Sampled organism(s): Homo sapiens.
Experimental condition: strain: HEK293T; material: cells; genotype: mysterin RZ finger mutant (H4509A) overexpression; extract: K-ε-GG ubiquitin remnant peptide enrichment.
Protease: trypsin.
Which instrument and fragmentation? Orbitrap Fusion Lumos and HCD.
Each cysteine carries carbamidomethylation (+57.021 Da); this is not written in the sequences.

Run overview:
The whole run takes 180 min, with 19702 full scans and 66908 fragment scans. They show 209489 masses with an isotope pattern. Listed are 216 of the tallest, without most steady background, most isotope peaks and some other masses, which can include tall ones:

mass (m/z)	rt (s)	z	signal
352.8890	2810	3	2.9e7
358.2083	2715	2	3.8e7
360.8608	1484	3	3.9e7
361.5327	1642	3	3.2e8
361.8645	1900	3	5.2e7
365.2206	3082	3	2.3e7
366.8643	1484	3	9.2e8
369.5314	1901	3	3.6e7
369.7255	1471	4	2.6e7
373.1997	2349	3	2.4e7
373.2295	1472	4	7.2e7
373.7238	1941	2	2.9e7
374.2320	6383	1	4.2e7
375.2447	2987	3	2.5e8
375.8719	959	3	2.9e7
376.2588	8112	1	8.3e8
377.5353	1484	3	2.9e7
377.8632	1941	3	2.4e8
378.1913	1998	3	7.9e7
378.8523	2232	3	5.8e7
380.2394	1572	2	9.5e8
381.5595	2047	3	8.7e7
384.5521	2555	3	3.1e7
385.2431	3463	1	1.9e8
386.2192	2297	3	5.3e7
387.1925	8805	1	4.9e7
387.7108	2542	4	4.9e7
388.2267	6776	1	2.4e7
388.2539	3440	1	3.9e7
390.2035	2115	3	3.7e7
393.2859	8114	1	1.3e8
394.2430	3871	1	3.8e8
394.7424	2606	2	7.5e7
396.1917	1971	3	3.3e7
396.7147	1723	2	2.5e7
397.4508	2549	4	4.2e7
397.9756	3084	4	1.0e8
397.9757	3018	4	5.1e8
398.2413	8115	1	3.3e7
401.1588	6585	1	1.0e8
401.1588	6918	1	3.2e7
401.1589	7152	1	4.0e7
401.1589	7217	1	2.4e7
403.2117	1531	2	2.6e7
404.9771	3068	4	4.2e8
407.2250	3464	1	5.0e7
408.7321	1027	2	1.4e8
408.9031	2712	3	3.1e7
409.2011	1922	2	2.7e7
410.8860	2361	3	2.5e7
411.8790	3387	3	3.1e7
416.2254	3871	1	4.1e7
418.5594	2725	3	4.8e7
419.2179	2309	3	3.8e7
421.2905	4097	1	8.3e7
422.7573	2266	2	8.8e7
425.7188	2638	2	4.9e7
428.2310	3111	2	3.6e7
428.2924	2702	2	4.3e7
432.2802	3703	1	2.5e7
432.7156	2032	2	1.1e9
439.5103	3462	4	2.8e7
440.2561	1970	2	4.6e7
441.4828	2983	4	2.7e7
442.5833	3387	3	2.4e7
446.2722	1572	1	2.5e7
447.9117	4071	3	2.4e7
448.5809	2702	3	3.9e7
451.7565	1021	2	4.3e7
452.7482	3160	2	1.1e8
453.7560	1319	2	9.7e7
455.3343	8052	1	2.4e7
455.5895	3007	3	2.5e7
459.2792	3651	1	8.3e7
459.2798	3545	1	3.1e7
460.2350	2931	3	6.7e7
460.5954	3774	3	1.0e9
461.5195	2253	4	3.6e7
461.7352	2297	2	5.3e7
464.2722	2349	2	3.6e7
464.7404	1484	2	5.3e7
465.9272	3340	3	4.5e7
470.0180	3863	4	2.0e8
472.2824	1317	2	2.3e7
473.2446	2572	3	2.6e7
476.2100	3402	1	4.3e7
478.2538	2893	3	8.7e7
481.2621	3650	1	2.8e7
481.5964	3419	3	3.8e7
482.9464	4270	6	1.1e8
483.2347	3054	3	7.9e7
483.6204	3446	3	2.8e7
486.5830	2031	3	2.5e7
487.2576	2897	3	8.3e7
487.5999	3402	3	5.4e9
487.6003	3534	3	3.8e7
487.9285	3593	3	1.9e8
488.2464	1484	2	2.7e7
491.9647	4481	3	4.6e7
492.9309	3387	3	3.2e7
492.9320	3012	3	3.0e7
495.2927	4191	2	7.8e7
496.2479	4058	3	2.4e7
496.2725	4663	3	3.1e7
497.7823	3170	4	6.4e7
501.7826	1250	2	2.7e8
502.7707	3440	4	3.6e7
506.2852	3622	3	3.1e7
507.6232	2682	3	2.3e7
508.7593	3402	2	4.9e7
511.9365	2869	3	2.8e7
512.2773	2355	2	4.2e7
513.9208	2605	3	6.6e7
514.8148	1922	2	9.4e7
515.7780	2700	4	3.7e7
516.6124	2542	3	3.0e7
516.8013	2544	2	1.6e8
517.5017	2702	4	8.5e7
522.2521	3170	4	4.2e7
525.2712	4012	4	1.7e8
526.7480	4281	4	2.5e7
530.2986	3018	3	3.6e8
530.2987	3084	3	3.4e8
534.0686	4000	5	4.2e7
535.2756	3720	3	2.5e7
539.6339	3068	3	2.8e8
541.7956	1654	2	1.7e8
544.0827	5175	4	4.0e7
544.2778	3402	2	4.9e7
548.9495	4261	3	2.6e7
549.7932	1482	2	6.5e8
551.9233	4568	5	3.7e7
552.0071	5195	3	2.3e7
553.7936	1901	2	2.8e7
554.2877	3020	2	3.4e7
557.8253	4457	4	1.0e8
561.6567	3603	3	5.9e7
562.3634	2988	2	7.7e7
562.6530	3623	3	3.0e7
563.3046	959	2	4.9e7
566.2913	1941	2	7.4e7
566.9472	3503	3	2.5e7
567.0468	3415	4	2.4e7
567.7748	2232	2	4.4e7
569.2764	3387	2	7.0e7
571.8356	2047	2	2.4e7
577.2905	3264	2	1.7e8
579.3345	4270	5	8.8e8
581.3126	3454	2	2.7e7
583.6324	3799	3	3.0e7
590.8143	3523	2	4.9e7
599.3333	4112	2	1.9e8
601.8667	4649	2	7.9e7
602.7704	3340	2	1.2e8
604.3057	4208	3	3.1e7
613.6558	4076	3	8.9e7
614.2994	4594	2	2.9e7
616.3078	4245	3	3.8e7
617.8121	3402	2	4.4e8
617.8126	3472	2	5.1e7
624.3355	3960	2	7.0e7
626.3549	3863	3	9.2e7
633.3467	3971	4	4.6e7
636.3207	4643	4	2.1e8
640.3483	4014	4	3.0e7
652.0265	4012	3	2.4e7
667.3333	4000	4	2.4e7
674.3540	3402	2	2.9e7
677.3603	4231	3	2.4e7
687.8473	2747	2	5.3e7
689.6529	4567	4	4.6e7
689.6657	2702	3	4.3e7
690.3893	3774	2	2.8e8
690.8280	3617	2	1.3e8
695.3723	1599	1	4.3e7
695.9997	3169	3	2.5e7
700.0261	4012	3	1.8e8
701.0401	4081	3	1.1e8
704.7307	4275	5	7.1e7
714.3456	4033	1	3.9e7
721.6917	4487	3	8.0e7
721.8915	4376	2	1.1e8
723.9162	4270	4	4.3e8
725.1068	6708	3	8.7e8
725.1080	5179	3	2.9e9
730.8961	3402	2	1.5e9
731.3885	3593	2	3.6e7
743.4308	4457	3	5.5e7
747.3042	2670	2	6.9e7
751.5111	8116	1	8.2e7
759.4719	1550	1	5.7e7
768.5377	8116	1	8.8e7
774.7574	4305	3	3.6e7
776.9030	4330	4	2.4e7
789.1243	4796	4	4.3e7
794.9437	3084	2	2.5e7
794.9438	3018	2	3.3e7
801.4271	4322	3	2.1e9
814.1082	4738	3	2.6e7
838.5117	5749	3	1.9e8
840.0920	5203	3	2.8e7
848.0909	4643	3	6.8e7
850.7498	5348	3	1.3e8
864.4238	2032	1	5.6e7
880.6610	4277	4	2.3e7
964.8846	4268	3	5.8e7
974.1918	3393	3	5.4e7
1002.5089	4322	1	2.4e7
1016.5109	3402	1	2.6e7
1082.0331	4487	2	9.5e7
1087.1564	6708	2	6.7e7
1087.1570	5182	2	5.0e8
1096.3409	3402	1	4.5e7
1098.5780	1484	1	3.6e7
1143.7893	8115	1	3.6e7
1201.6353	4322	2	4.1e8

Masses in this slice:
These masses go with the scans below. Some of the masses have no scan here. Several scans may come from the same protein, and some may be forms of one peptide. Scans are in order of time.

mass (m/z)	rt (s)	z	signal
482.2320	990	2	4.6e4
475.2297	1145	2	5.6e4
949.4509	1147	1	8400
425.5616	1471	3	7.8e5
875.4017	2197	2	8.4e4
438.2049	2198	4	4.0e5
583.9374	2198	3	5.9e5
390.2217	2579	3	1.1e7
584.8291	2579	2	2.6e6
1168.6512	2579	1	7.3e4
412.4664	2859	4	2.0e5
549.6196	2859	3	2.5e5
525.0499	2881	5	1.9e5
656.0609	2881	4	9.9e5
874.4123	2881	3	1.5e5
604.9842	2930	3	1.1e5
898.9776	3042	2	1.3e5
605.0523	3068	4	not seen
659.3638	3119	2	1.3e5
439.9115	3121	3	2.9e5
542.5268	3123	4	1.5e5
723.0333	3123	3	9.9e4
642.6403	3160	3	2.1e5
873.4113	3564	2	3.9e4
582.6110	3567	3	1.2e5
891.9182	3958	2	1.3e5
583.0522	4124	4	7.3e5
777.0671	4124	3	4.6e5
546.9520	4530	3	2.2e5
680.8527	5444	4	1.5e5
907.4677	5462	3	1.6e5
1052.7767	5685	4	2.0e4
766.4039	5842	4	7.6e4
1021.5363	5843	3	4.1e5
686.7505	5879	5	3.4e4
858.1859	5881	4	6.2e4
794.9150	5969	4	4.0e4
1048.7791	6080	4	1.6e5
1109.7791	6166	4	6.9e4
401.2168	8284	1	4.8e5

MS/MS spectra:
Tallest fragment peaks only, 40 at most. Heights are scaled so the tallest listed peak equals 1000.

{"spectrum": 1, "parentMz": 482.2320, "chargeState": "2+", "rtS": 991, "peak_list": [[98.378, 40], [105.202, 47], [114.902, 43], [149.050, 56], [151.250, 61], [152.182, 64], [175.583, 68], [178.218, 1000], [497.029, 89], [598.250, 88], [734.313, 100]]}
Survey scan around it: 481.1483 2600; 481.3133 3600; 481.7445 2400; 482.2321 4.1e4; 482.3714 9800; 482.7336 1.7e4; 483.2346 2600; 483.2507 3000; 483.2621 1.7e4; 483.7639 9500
Ion assignments:
mz,ion
734.313,y7
Best hit: KTPCGEGSK, probability 0.60

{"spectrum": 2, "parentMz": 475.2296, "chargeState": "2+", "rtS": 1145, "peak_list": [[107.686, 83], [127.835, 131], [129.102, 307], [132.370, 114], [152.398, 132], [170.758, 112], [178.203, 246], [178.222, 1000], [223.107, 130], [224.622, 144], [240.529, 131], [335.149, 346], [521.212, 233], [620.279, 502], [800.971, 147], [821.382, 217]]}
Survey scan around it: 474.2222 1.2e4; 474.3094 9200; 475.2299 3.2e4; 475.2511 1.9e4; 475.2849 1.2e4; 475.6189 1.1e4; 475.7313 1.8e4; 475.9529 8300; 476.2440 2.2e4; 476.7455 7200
Ion assignments:
mz,ion
335.149,y2
521.212,y4
620.279,y5
Best hit: SK[+114.0429]VADCR, probability 0.99

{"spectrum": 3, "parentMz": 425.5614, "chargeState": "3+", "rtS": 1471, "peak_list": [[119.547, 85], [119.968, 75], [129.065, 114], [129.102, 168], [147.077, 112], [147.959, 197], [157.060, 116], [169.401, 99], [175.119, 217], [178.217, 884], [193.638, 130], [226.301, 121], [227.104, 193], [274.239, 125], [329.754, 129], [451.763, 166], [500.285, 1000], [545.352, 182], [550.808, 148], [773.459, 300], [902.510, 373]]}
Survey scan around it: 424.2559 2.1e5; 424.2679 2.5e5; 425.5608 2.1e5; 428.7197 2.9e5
Ion assignments:
mz,ion
147.077,a2
157.060,b2-H2O
175.119,y1
227.104,internal-PE
451.763,y6²⁺
500.285,y7²⁺
545.352,y3
550.808,y8²⁺
773.459,y5
902.510,y6
Best hit: SSTPEEVK[+114.0429]KR, probability 0.60; alternatively SSTPEEVKK[+114.0429]R, probability 0.35
The site of the modification is ambiguous.

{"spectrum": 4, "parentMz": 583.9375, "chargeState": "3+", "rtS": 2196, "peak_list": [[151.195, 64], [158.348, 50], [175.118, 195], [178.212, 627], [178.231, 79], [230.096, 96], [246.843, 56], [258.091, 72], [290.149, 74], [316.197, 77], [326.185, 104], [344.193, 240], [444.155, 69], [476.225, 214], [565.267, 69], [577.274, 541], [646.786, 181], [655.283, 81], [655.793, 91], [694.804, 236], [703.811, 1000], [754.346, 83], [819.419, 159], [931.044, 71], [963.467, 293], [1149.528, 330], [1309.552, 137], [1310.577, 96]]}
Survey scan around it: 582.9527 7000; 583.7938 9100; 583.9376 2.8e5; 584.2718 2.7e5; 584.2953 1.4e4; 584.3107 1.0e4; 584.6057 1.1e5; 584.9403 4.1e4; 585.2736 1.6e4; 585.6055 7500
Ion assignments:
mz,ion
175.118,y1
230.096,internal-PC-CO
258.091,internal-PC
290.149,y2
316.197,a2
326.185,b2-H2O
344.193,b2
444.155,internal-PCGE
476.225,y3
577.274,y4
655.283,y10²⁺
694.804,y11-H2O²⁺
703.811,y11²⁺
819.419,y5
963.467,y7
1149.528,y9
1309.552,y10
Best hit: K[+114.0429]TPCGEGSK[+114.0429]TWDR, probability 0.90

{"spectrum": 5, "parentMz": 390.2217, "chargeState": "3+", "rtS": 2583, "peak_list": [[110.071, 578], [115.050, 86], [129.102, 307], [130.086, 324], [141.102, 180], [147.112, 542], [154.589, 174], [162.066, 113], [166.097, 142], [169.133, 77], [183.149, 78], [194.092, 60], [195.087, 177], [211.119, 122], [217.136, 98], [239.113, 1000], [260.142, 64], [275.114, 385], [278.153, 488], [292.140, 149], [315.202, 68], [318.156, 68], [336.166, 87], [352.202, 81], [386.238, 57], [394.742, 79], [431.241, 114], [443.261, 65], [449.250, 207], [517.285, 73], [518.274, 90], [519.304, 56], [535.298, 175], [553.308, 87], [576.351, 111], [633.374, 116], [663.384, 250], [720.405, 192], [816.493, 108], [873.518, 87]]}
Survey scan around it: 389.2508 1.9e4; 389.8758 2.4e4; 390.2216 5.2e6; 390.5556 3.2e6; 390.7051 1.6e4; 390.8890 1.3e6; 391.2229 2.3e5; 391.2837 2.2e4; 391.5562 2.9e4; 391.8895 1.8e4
Ion assignments:
mz,ion
110.071,Imm-H
129.102,y1-H2O
130.086,y1-NH3
147.112,y1
211.119,a2
239.113,b2
260.142,y2-H2O
278.153,y2
318.156,b3-H2O
336.166,b3
431.241,b4-H2O
443.261,internal-LSK[+114.0429]
449.250,b4
518.274,b5-H2O
633.374,y4
720.405,y5
Best hit: HTPLSK[+114.0429]LMK, probability 0.99

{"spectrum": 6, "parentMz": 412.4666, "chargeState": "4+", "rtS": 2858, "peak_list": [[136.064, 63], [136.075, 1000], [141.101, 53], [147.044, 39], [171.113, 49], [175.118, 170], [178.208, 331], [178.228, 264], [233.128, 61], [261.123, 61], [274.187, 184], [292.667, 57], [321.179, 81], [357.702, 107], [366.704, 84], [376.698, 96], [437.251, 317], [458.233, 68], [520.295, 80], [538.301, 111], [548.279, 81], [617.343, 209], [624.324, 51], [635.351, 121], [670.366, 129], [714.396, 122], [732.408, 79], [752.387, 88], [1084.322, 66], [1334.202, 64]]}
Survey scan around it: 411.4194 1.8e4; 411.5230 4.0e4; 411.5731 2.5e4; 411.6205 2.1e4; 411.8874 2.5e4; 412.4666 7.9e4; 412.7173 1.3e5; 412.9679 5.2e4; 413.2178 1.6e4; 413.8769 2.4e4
Ion assignments:
mz,ion
136.075,Imm-Y
175.118,y1
233.128,a2
261.123,b2
274.187,y2
357.702,y6-H2O²⁺
366.704,y6²⁺
437.251,y3
458.233,b6²⁺
520.295,y4-H2O
538.301,y4
617.343,y5-H2O
624.324,internal-PFHK[+114.0429]
635.351,y5
714.396,y6-H2O
732.408,y6
752.387,internal-PFHK[+114.0429]Q
Best hit: YPFHK[+114.0429]QPPTYVR, probability 0.99

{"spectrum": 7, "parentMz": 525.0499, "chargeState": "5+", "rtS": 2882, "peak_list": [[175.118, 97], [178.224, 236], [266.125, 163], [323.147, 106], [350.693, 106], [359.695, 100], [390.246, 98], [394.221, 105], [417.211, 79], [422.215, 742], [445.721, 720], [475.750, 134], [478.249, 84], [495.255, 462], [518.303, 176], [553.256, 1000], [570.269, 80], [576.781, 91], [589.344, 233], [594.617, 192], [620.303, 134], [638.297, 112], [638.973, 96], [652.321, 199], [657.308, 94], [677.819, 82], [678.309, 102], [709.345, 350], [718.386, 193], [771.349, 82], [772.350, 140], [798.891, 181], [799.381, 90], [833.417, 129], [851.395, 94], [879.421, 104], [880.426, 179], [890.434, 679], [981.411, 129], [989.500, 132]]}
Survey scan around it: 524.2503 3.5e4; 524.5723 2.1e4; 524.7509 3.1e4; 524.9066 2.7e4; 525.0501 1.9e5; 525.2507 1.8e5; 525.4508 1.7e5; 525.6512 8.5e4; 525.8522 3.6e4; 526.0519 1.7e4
Ion assignments:
mz,ion
175.118,y1
266.125,b2
323.147,b3
350.693,y6-H2O²⁺
359.695,y6²⁺
390.246,y3
394.221,a4
417.211,y7²⁺
422.215,b4
445.721,y8²⁺
495.255,y9²⁺
518.303,y4
553.256,b5
576.781,y10²⁺
589.344,y5
594.617,y15³⁺
620.303,y11²⁺
638.297,y16³⁺
652.321,b6
657.308,y17³⁺
677.819,y12²⁺
678.309,b18³⁺
709.345,b7
718.386,y6
798.891,y13²⁺
833.417,y7
890.434,y8
989.500,y9
Best hit: HQGVMVGMGQK[+114.0429]DSYVGDEAQSKR, probability 0.99

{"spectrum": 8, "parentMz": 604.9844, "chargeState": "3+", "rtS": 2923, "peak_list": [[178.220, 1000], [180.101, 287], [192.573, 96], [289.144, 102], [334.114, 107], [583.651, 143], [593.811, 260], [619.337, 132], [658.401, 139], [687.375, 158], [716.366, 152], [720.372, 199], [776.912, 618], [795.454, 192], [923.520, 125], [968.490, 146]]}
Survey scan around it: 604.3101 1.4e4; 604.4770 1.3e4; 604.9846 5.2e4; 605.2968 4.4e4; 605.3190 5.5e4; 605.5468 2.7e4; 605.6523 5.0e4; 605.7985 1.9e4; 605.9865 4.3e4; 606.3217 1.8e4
Ion assignments:
mz,ion
583.651,parent-CH4SO³⁺
619.337,y9²⁺
658.401,y4
720.372,y11²⁺
776.912,y12²⁺
795.454,y5
923.520,y6
Best hit: IM[+15.9949]LDSSNLQHQK[+114.0429]IR, probability 0.90

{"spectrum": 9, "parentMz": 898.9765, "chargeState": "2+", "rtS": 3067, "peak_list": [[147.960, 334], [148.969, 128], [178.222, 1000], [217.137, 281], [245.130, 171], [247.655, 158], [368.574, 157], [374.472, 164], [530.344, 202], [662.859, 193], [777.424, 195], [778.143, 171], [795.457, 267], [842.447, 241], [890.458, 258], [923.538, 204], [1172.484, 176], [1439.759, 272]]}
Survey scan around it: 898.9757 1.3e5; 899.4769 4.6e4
Ion assignments:
mz,ion
217.137,a2
245.130,b2
530.344,y3
662.859,y10²⁺
795.457,y5
842.447,y13²⁺
890.458,parent-NH3²⁺
1439.759,y11
Best hit: IMLDSSNLQHQK[+114.0429]IR, probability 0.90

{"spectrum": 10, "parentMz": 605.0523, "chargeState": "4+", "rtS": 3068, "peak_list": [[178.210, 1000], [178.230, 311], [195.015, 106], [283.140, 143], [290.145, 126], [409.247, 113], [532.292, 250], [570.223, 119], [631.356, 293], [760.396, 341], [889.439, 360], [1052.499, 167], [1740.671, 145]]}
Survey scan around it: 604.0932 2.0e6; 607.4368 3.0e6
Ion assignments:
mz,ion
290.145,y2
532.292,y3
631.356,y4
760.396,y5
889.439,y6
1052.499,y7
Best hit: LTGIKHELQANCYEEVK[+114.0429]DR, probability 0.90

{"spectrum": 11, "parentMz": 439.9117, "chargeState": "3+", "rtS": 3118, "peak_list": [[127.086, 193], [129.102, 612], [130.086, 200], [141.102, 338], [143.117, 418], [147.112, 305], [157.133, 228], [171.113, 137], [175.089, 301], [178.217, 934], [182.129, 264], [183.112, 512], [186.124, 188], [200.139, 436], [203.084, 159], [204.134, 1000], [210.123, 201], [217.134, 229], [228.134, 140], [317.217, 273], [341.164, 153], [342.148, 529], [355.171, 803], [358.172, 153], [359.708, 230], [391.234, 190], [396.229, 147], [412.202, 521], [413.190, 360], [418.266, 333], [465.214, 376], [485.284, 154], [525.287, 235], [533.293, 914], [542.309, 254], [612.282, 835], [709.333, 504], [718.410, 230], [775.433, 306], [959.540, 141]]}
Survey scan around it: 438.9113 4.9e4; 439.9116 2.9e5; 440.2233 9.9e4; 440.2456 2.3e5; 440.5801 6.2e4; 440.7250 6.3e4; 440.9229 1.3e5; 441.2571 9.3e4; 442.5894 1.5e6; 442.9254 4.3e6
Ion assignments:
mz,ion
129.102,y1-H2O
130.086,y1-NH3
143.117,internal-IG-CO
147.112,y1
171.113,internal-IG
175.089,internal-MA-CO
186.124,y2-H2O
200.139,a2
203.084,internal-MA
204.134,y2
210.123,b2-H2O
228.134,b2
317.217,y3
341.164,b3-H2O
342.148,b3-NH3
358.172,internal-K[+114.0429]D
412.202,b4-H2O
413.190,b4-NH3
418.266,y4
525.287,b5-H2O
533.293,y5
775.433,y6
Best hit: QVMALK[+114.0429]DTIGK, probability 0.99

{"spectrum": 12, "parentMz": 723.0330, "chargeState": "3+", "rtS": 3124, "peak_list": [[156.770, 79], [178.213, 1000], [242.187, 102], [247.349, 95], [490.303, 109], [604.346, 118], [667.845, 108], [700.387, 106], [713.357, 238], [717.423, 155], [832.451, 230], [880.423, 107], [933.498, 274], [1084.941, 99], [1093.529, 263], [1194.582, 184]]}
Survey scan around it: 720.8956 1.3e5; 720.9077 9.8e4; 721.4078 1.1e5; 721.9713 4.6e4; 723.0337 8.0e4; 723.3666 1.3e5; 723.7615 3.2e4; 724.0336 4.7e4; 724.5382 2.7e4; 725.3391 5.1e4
Ion assignments:
mz,ion
242.187,b2
490.303,y4
604.346,y5
700.387,y6-NH3
717.423,y6
832.451,y7
933.498,y8
1093.529,y9
1194.582,y10
Best hit: LKTEK[+114.0429]QMTCTDINTLTR, probability 0.90; alternatively LK[+114.0429]TEKQMTCTDINTLTR, probability 0.10
The site of the modification is ambiguous.

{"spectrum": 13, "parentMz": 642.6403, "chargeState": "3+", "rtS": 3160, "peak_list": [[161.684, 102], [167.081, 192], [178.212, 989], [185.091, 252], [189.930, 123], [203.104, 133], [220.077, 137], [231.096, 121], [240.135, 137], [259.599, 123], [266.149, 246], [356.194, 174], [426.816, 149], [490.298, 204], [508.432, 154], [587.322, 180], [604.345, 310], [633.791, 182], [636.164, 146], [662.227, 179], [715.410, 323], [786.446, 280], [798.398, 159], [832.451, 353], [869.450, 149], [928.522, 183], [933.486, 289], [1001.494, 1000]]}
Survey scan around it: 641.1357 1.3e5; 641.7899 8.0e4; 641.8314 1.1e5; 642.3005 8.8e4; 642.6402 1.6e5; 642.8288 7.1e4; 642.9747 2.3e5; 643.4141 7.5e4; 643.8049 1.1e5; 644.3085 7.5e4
Relative to scan 12, this peptide measures about 241.18 Da lighter. Shared peaks include scan 12's y4, y5, y7 and y8.
Ion assignments:
mz,ion
203.104,a2
231.096,b2
490.298,y4
587.322,y5-NH3
604.345,y5
832.451,y7
933.486,y8
Best hit: TEK[+114.0429]QMTCTDINTLTR, probability 0.90

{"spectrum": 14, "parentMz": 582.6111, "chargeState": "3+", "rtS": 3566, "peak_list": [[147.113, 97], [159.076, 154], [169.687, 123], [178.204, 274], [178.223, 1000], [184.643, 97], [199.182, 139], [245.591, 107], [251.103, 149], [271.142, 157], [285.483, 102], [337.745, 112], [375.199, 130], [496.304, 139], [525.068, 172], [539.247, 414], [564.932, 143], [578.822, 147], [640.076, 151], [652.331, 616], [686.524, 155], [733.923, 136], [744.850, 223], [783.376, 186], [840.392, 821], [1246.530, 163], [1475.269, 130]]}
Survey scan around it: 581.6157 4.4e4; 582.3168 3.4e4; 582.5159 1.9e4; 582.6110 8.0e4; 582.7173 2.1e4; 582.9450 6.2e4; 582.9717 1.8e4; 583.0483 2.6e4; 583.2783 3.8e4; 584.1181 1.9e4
Ion assignments:
mz,ion
147.113,y1
159.076,b2
539.247,y4
652.331,y5
744.850,y11²⁺
783.376,y6
840.392,y7
1246.530,y10
Best hit: ASVK[+114.0429]NYEGMIDNYK, probability 0.99

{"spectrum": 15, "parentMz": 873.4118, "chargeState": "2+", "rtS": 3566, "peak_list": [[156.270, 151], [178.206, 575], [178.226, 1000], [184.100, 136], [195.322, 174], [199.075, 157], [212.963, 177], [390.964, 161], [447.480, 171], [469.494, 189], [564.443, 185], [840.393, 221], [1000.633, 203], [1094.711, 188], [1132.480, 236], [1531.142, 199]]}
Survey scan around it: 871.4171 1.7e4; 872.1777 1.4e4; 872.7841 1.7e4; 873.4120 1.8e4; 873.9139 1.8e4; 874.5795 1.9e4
Ion assignments:
mz,ion
840.393,y7
1132.480,y9
Best hit: ASVK[+114.0429]NYEGMIDNYK, probability 0.60

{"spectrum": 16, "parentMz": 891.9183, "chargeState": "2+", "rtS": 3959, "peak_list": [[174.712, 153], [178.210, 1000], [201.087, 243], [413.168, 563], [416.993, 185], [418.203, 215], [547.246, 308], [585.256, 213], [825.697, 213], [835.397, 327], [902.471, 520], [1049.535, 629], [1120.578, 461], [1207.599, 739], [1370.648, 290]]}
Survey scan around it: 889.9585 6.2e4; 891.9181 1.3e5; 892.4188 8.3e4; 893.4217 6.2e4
Ion assignments:
mz,ion
201.087,internal-AE
413.168,b4
418.203,y3
547.246,y4
902.471,y6
1049.535,y7
1120.578,y8
1207.599,y9
1370.648,y10
Best hit: [-17.0265]-QTAEYSAFK[+114.0429]LENER, probability 0.99

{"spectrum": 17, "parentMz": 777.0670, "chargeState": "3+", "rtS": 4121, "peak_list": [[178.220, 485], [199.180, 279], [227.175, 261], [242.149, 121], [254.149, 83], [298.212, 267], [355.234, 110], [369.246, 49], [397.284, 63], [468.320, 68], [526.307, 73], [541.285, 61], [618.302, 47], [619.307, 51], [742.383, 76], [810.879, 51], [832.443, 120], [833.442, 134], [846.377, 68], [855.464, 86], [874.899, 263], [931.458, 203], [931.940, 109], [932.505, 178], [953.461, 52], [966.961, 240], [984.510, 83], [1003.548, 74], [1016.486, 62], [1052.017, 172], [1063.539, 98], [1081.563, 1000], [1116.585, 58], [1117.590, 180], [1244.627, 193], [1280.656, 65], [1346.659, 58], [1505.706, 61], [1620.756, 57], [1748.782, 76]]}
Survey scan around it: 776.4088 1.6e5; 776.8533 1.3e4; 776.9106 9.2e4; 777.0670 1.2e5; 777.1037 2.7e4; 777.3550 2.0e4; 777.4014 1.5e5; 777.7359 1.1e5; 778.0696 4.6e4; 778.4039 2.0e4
Ion assignments:
mz,ion
199.180,a2
227.175,b2
242.149,internal-AVA
298.212,b3
355.234,internal-LAVA
397.284,b4
468.320,b5
526.307,y3
541.285,y8²⁺
742.383,y5
810.879,y12²⁺
846.377,y13²⁺
855.464,y6
874.899,y14²⁺
931.458,y15²⁺
966.961,y16²⁺
984.510,b10
1016.486,y17²⁺
1052.017,y18²⁺
1063.539,y8-H2O
1081.563,y8
1244.627,y9
1505.706,y11
1620.756,y12
1748.782,y14
Best hit: LLAVAIGADCTYPELTDK[+114.0429]HK, probability 0.99

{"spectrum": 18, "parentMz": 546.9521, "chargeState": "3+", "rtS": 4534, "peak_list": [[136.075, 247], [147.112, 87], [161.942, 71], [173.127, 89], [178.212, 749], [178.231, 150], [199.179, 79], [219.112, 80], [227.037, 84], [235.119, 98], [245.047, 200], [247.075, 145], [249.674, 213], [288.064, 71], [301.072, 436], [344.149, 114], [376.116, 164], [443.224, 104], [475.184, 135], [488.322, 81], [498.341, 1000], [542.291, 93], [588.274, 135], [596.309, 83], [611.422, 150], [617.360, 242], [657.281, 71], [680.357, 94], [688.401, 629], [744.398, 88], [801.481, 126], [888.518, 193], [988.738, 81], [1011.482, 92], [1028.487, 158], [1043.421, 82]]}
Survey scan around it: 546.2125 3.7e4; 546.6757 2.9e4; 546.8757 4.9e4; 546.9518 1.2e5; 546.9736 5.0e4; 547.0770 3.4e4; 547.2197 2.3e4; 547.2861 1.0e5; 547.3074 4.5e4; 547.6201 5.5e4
Ion assignments:
mz,ion
136.075,Imm-Y
147.112,y1
247.075,b2
376.116,b3
443.224,internal-AEK[+114.0429]
475.184,b4
488.322,y3
542.291,internal-AEK[+114.0429]V
588.274,b5
617.360,y4
688.401,y5
801.481,y6
888.518,y7
Best hit: MDEVLYSIAEK[+114.0429]VK, probability 0.95

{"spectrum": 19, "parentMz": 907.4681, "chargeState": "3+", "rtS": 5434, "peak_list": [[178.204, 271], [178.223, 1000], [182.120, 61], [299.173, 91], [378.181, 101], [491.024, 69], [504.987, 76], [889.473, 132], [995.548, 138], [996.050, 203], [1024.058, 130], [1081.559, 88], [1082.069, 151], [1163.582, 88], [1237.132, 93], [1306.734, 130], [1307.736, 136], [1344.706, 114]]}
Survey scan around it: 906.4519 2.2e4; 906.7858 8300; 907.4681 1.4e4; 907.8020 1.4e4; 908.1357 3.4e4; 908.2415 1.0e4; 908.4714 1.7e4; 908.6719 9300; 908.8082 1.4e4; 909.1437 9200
Ion assignments:
mz,ion
378.181,b3-H2O
889.473,y17-H2O²⁺
995.548,y19²⁺
996.050,y19²⁺ 13C
1024.058,y20²⁺
1081.559,y21²⁺
1082.069,y21²⁺ 13C
1306.734,y12
1307.736,y12 13C
Best hit: FTFYDGPPFATGLPHYGHILAGTIK, probability 0.60

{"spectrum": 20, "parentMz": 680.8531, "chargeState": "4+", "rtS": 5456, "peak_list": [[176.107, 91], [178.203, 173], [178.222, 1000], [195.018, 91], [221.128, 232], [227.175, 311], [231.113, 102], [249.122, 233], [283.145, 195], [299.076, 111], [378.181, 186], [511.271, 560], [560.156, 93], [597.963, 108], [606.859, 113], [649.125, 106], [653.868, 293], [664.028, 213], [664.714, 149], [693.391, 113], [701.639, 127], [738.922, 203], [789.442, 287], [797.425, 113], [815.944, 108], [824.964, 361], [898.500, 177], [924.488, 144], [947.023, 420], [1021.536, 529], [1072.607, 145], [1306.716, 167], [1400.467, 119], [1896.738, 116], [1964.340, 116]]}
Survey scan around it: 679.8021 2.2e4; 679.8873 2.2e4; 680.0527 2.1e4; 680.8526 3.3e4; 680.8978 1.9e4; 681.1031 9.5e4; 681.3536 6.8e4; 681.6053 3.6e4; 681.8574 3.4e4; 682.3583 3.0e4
Ion assignments:
mz,ion
221.128,a2
227.175,internal-IL
231.113,b2-H2O
249.122,b2
378.181,b3-H2O
653.868,y12²⁺
664.028,y19³⁺
738.922,y14²⁺
789.442,y15²⁺
815.944,y16-H2O²⁺
824.964,y16²⁺
898.500,y17²⁺
947.023,y18²⁺
1072.607,y10
1306.716,y12
Best hit: FTFYDGPPFATGLPHYGHILAGTIK, probability 0.90

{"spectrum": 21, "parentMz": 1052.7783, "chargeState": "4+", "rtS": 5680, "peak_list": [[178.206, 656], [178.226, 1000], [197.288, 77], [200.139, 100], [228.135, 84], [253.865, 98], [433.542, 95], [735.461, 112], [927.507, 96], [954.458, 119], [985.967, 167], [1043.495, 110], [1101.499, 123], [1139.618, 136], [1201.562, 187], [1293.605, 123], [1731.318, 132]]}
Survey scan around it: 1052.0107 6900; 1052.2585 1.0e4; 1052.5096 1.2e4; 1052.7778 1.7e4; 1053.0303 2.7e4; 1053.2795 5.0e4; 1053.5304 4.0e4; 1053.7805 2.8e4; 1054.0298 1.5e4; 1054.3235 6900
Ion assignments:
mz,ion
200.139,a2
228.135,b2
985.967,y15²⁺
1043.495,y16²⁺
1139.618,b10
1293.605,y21²⁺
Best hit: NIILEEGKEILVGDVGQTVDDPYATFVK[+114.0429]M[+15.9949]LPDKDCR, probability 0.40; alternatively NIILEEGKEILVGDVGQTVDDPYATFVKM[+15.9949]LPDK[+114.0429]DCR, probability 0.20
The site of the modification is ambiguous.

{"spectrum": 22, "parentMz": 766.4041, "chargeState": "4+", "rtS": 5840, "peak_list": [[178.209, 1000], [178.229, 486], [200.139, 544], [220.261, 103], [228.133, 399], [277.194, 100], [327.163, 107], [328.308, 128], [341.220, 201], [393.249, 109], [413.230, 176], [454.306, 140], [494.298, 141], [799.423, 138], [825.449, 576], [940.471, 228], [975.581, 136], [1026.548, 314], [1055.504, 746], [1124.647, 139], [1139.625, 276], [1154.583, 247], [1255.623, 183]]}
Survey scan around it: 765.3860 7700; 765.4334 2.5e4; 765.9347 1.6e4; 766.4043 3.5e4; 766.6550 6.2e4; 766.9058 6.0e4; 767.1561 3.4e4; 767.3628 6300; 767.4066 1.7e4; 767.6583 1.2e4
Ion assignments:
mz,ion
200.139,a2
228.133,b2
341.220,b3
393.249,y3
413.230,y7²⁺
454.306,b4
494.298,y4
825.449,y7
940.471,y8
1026.548,b9
1055.504,y9
1139.625,b10
1154.583,y10
1255.623,y11
Best hit: NIILEEGKEILVGDVGQTVDDPYATFVK, probability 0.90

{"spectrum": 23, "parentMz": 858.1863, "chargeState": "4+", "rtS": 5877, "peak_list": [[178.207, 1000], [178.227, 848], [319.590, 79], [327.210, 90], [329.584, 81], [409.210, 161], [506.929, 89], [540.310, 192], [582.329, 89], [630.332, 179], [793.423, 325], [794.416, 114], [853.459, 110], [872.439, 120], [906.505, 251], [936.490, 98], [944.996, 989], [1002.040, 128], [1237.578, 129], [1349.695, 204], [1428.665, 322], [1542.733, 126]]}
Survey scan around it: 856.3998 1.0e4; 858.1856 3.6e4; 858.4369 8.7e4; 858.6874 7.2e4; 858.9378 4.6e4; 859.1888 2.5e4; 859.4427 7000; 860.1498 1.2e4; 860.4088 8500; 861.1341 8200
Ion assignments:
mz,ion
409.210,y3
630.332,y15³⁺
793.423,b7
906.505,b8
936.490,y15-NH3²⁺
944.996,y15²⁺
1428.665,b12
Best hit: DKPNPQLIYDDEIPSLK[+114.0429]IEDTVFHVFDK, probability 0.60

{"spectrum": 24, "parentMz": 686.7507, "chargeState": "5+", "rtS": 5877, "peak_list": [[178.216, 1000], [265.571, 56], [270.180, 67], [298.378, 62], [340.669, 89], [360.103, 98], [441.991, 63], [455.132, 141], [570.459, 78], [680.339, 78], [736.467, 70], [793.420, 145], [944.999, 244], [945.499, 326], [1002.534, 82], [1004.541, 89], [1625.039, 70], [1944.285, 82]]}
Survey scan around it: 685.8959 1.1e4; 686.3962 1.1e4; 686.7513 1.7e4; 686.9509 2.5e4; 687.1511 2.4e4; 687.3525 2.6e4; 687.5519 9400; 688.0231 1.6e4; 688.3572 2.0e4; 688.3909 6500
Ion assignments:
mz,ion
340.669,b6²⁺
680.339,b6
793.420,b7
944.999,y15²⁺
945.499,y15²⁺ 13C
Best hit: DKPNPQLIYDDEIPSLK[+114.0429]IEDTVFHVFDK, probability 0.55

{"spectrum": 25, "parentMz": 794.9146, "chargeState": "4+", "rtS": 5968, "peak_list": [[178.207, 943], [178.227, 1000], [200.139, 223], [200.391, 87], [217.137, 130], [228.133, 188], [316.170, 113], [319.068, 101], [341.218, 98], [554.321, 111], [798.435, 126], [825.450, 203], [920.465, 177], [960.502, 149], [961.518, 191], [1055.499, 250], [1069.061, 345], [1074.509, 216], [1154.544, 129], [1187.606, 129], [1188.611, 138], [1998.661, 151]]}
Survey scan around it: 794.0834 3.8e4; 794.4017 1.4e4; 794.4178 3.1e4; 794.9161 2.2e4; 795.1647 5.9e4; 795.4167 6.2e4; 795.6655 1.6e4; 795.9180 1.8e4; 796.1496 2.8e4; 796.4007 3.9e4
Relative to scan 22, the neutral mass is about 114.04 Da heavier. Recurring here: that scan's b2, b3, y7 and y9.
Ion assignments:
mz,ion
200.139,a2
228.133,b2
341.218,b3
825.450,y7
961.518,b17²⁺
1055.499,y9
Best hit: NIILEEGK[+114.0429]EILVGDVGQTVDDPYATFVK, probability 0.60

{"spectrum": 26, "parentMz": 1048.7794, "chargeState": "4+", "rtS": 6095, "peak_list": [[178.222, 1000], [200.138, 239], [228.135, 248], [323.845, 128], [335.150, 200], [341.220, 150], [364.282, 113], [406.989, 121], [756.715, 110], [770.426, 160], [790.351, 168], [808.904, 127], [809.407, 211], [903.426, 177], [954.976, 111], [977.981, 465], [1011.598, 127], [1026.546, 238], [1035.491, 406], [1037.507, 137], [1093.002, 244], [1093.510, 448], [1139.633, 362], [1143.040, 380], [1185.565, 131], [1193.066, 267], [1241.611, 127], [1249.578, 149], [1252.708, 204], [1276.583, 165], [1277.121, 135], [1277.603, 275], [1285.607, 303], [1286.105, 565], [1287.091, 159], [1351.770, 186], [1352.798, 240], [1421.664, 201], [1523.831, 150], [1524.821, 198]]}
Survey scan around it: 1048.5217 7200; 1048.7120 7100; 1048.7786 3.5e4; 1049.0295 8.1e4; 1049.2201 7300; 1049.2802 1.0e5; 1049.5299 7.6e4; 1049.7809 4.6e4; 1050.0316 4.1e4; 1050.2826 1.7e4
Against scan 22, the neutral mass is about 1129.50 Da heavier. Shared peaks include that scan's b2, b3, b9 and b10. Shifted by that mass, divided by the ion's charge: that scan's y7²⁺ to 977.981 (y15²⁺ here).
Ion assignments:
mz,ion
200.138,a2
228.135,b2
335.150,y2
341.220,b3
790.351,y6
903.426,y7
977.981,y15²⁺
1026.546,b9
1035.491,y16²⁺
1093.002,y17²⁺
1093.510,y17²⁺ 13C
1139.633,b10
1193.066,y19²⁺
1252.708,b11
1276.583,y21-H2O²⁺
1285.607,y21²⁺
1286.105,y21²⁺ 13C
1351.770,b12
1523.831,b14
1524.821,b14 13C
Best hit: NIILEEGKEILVGDVGQTVDDPYATFVK[+114.0429]MLPDKDCR, probability 0.90

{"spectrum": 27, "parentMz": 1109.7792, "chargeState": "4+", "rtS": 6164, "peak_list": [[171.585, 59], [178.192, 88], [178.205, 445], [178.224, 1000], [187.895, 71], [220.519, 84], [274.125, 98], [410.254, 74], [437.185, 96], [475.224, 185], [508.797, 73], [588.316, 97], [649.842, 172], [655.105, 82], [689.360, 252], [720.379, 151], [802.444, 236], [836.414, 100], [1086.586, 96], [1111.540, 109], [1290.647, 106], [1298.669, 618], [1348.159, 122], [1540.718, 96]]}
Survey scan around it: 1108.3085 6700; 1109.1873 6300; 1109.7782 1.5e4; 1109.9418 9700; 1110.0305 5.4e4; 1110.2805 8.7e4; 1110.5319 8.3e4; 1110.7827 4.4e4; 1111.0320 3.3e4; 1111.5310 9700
Ion assignments:
mz,ion
274.125,b2
437.185,b3
475.224,y4
588.316,y5
649.842,y12²⁺
689.360,y6
720.379,b6
802.444,y7
1086.586,y10
1298.669,y12
Best hit: LCYVALDFEQEMATAASSSSLEK[+114.0429]SYELPDGQVITIGNER, probability 0.60

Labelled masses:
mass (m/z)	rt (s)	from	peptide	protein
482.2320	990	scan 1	KTPCGEGSK (uncertain)	RPS20, if the peptide is right
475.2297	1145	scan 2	SK[+114.0429]VADCR	APAF1
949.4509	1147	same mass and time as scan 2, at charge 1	SK[+114.0429]VADCR	APAF1
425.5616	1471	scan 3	SSTPEEVK[+114.0429]KR (site uncertain)	CFL1
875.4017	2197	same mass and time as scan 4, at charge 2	K[+114.0429]TPCGEGSK[+114.0429]TWDR	RPS20
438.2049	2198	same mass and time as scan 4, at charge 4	K[+114.0429]TPCGEGSK[+114.0429]TWDR	RPS20
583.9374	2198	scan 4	K[+114.0429]TPCGEGSK[+114.0429]TWDR	RPS20
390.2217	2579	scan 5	HTPLSK[+114.0429]LMK	SUMO2 (or a close relative)
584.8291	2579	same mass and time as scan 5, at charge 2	HTPLSK[+114.0429]LMK	SUMO2 (or a close relative)
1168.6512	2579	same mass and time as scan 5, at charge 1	HTPLSK[+114.0429]LMK	SUMO2 (or a close relative)
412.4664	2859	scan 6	YPFHK[+114.0429]QPPTYVR	LMF2
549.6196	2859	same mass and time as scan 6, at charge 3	YPFHK[+114.0429]QPPTYVR	LMF2
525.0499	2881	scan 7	HQGVMVGMGQK[+114.0429]DSYVGDEAQSKR	ACTG1 (or a close relative)
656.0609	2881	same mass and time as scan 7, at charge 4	HQGVMVGMGQK[+114.0429]DSYVGDEAQSKR	ACTG1 (or a close relative)
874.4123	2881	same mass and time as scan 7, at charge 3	HQGVMVGMGQK[+114.0429]DSYVGDEAQSKR	ACTG1 (or a close relative)
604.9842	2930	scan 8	IM[+15.9949]LDSSNLQHQK[+114.0429]IR	DIS3
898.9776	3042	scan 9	IMLDSSNLQHQK[+114.0429]IR	DIS3
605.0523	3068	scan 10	LTGIKHELQANCYEEVK[+114.0429]DR	CFL1
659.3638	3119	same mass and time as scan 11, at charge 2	QVMALK[+114.0429]DTIGK	ODF2
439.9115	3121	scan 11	QVMALK[+114.0429]DTIGK	ODF2
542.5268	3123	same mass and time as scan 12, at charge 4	LKTEK[+114.0429]QMTCTDINTLTR (site uncertain)	ODF2
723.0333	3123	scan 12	LKTEK[+114.0429]QMTCTDINTLTR (site uncertain)	ODF2
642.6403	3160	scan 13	TEK[+114.0429]QMTCTDINTLTR	ODF2
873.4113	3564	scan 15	ASVK[+114.0429]NYEGMIDNYK (uncertain)	ODF2, if the peptide is right
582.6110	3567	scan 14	ASVK[+114.0429]NYEGMIDNYK	ODF2
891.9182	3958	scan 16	[-17.0265]-QTAEYSAFK[+114.0429]LENER	ODF2
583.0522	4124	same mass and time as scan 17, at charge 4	LLAVAIGADCTYPELTDK[+114.0429]HK	DIS3
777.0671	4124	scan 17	LLAVAIGADCTYPELTDK[+114.0429]HK	DIS3
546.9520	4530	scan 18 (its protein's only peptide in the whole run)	MDEVLYSIAEK[+114.0429]VK	TXNL4A (rests on one peptide)
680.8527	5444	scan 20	FTFYDGPPFATGLPHYGHILAGTIK	IARS1
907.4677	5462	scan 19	FTFYDGPPFATGLPHYGHILAGTIK (uncertain)	IARS1, if the peptide is right
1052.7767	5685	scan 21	NIILEEGKEILVGDVGQTVDDPYATFVK[+114.0429]M[+15.9949]LPDKDCR (only a guess)	CFL1, if the peptide is right
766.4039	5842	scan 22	NIILEEGKEILVGDVGQTVDDPYATFVK	CFL1
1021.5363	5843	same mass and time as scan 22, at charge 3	NIILEEGKEILVGDVGQTVDDPYATFVK	CFL1
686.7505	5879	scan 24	DKPNPQLIYDDEIPSLK[+114.0429]IEDTVFHVFDK (uncertain)	DIS3, if the peptide is right
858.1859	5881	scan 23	DKPNPQLIYDDEIPSLK[+114.0429]IEDTVFHVFDK (uncertain)	DIS3, if the peptide is right
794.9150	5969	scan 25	NIILEEGK[+114.0429]EILVGDVGQTVDDPYATFVK (uncertain)	CFL1, if the peptide is right
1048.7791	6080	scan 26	NIILEEGKEILVGDVGQTVDDPYATFVK[+114.0429]MLPDKDCR	CFL1
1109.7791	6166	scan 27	LCYVALDFEQEMATAASSSSLEK[+114.0429]SYELPDGQVITIGNER (uncertain)	ACTG1 (or a close relative), if the peptide is right
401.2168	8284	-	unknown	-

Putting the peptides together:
- Scans 3, 10, 22 and 26: 4 peptides of Cofilin-1 (CFL1, P23528). These scans cover residues 23-32, 46-81 and 128-146 of its 166 residues. Scans 21 and 25 may belong here too.
- Scans 8, 9 and 17: 2 peptides of Exosome complex exonuclease RRP44 (DIS3, Q9Y2L1). These scans cover residues 790-809 and 911-924 of its 958 residues. Scans 23 and 24 may belong here too.
- Scans 11, 12, 13, 14 and 16: 5 peptides of Outer dense fiber protein 2 (ODF2, Q5BJF6). These scans cover residues 224-251, 497-510 and 534-547 of its 829 residues. Scan 15 may belong here too.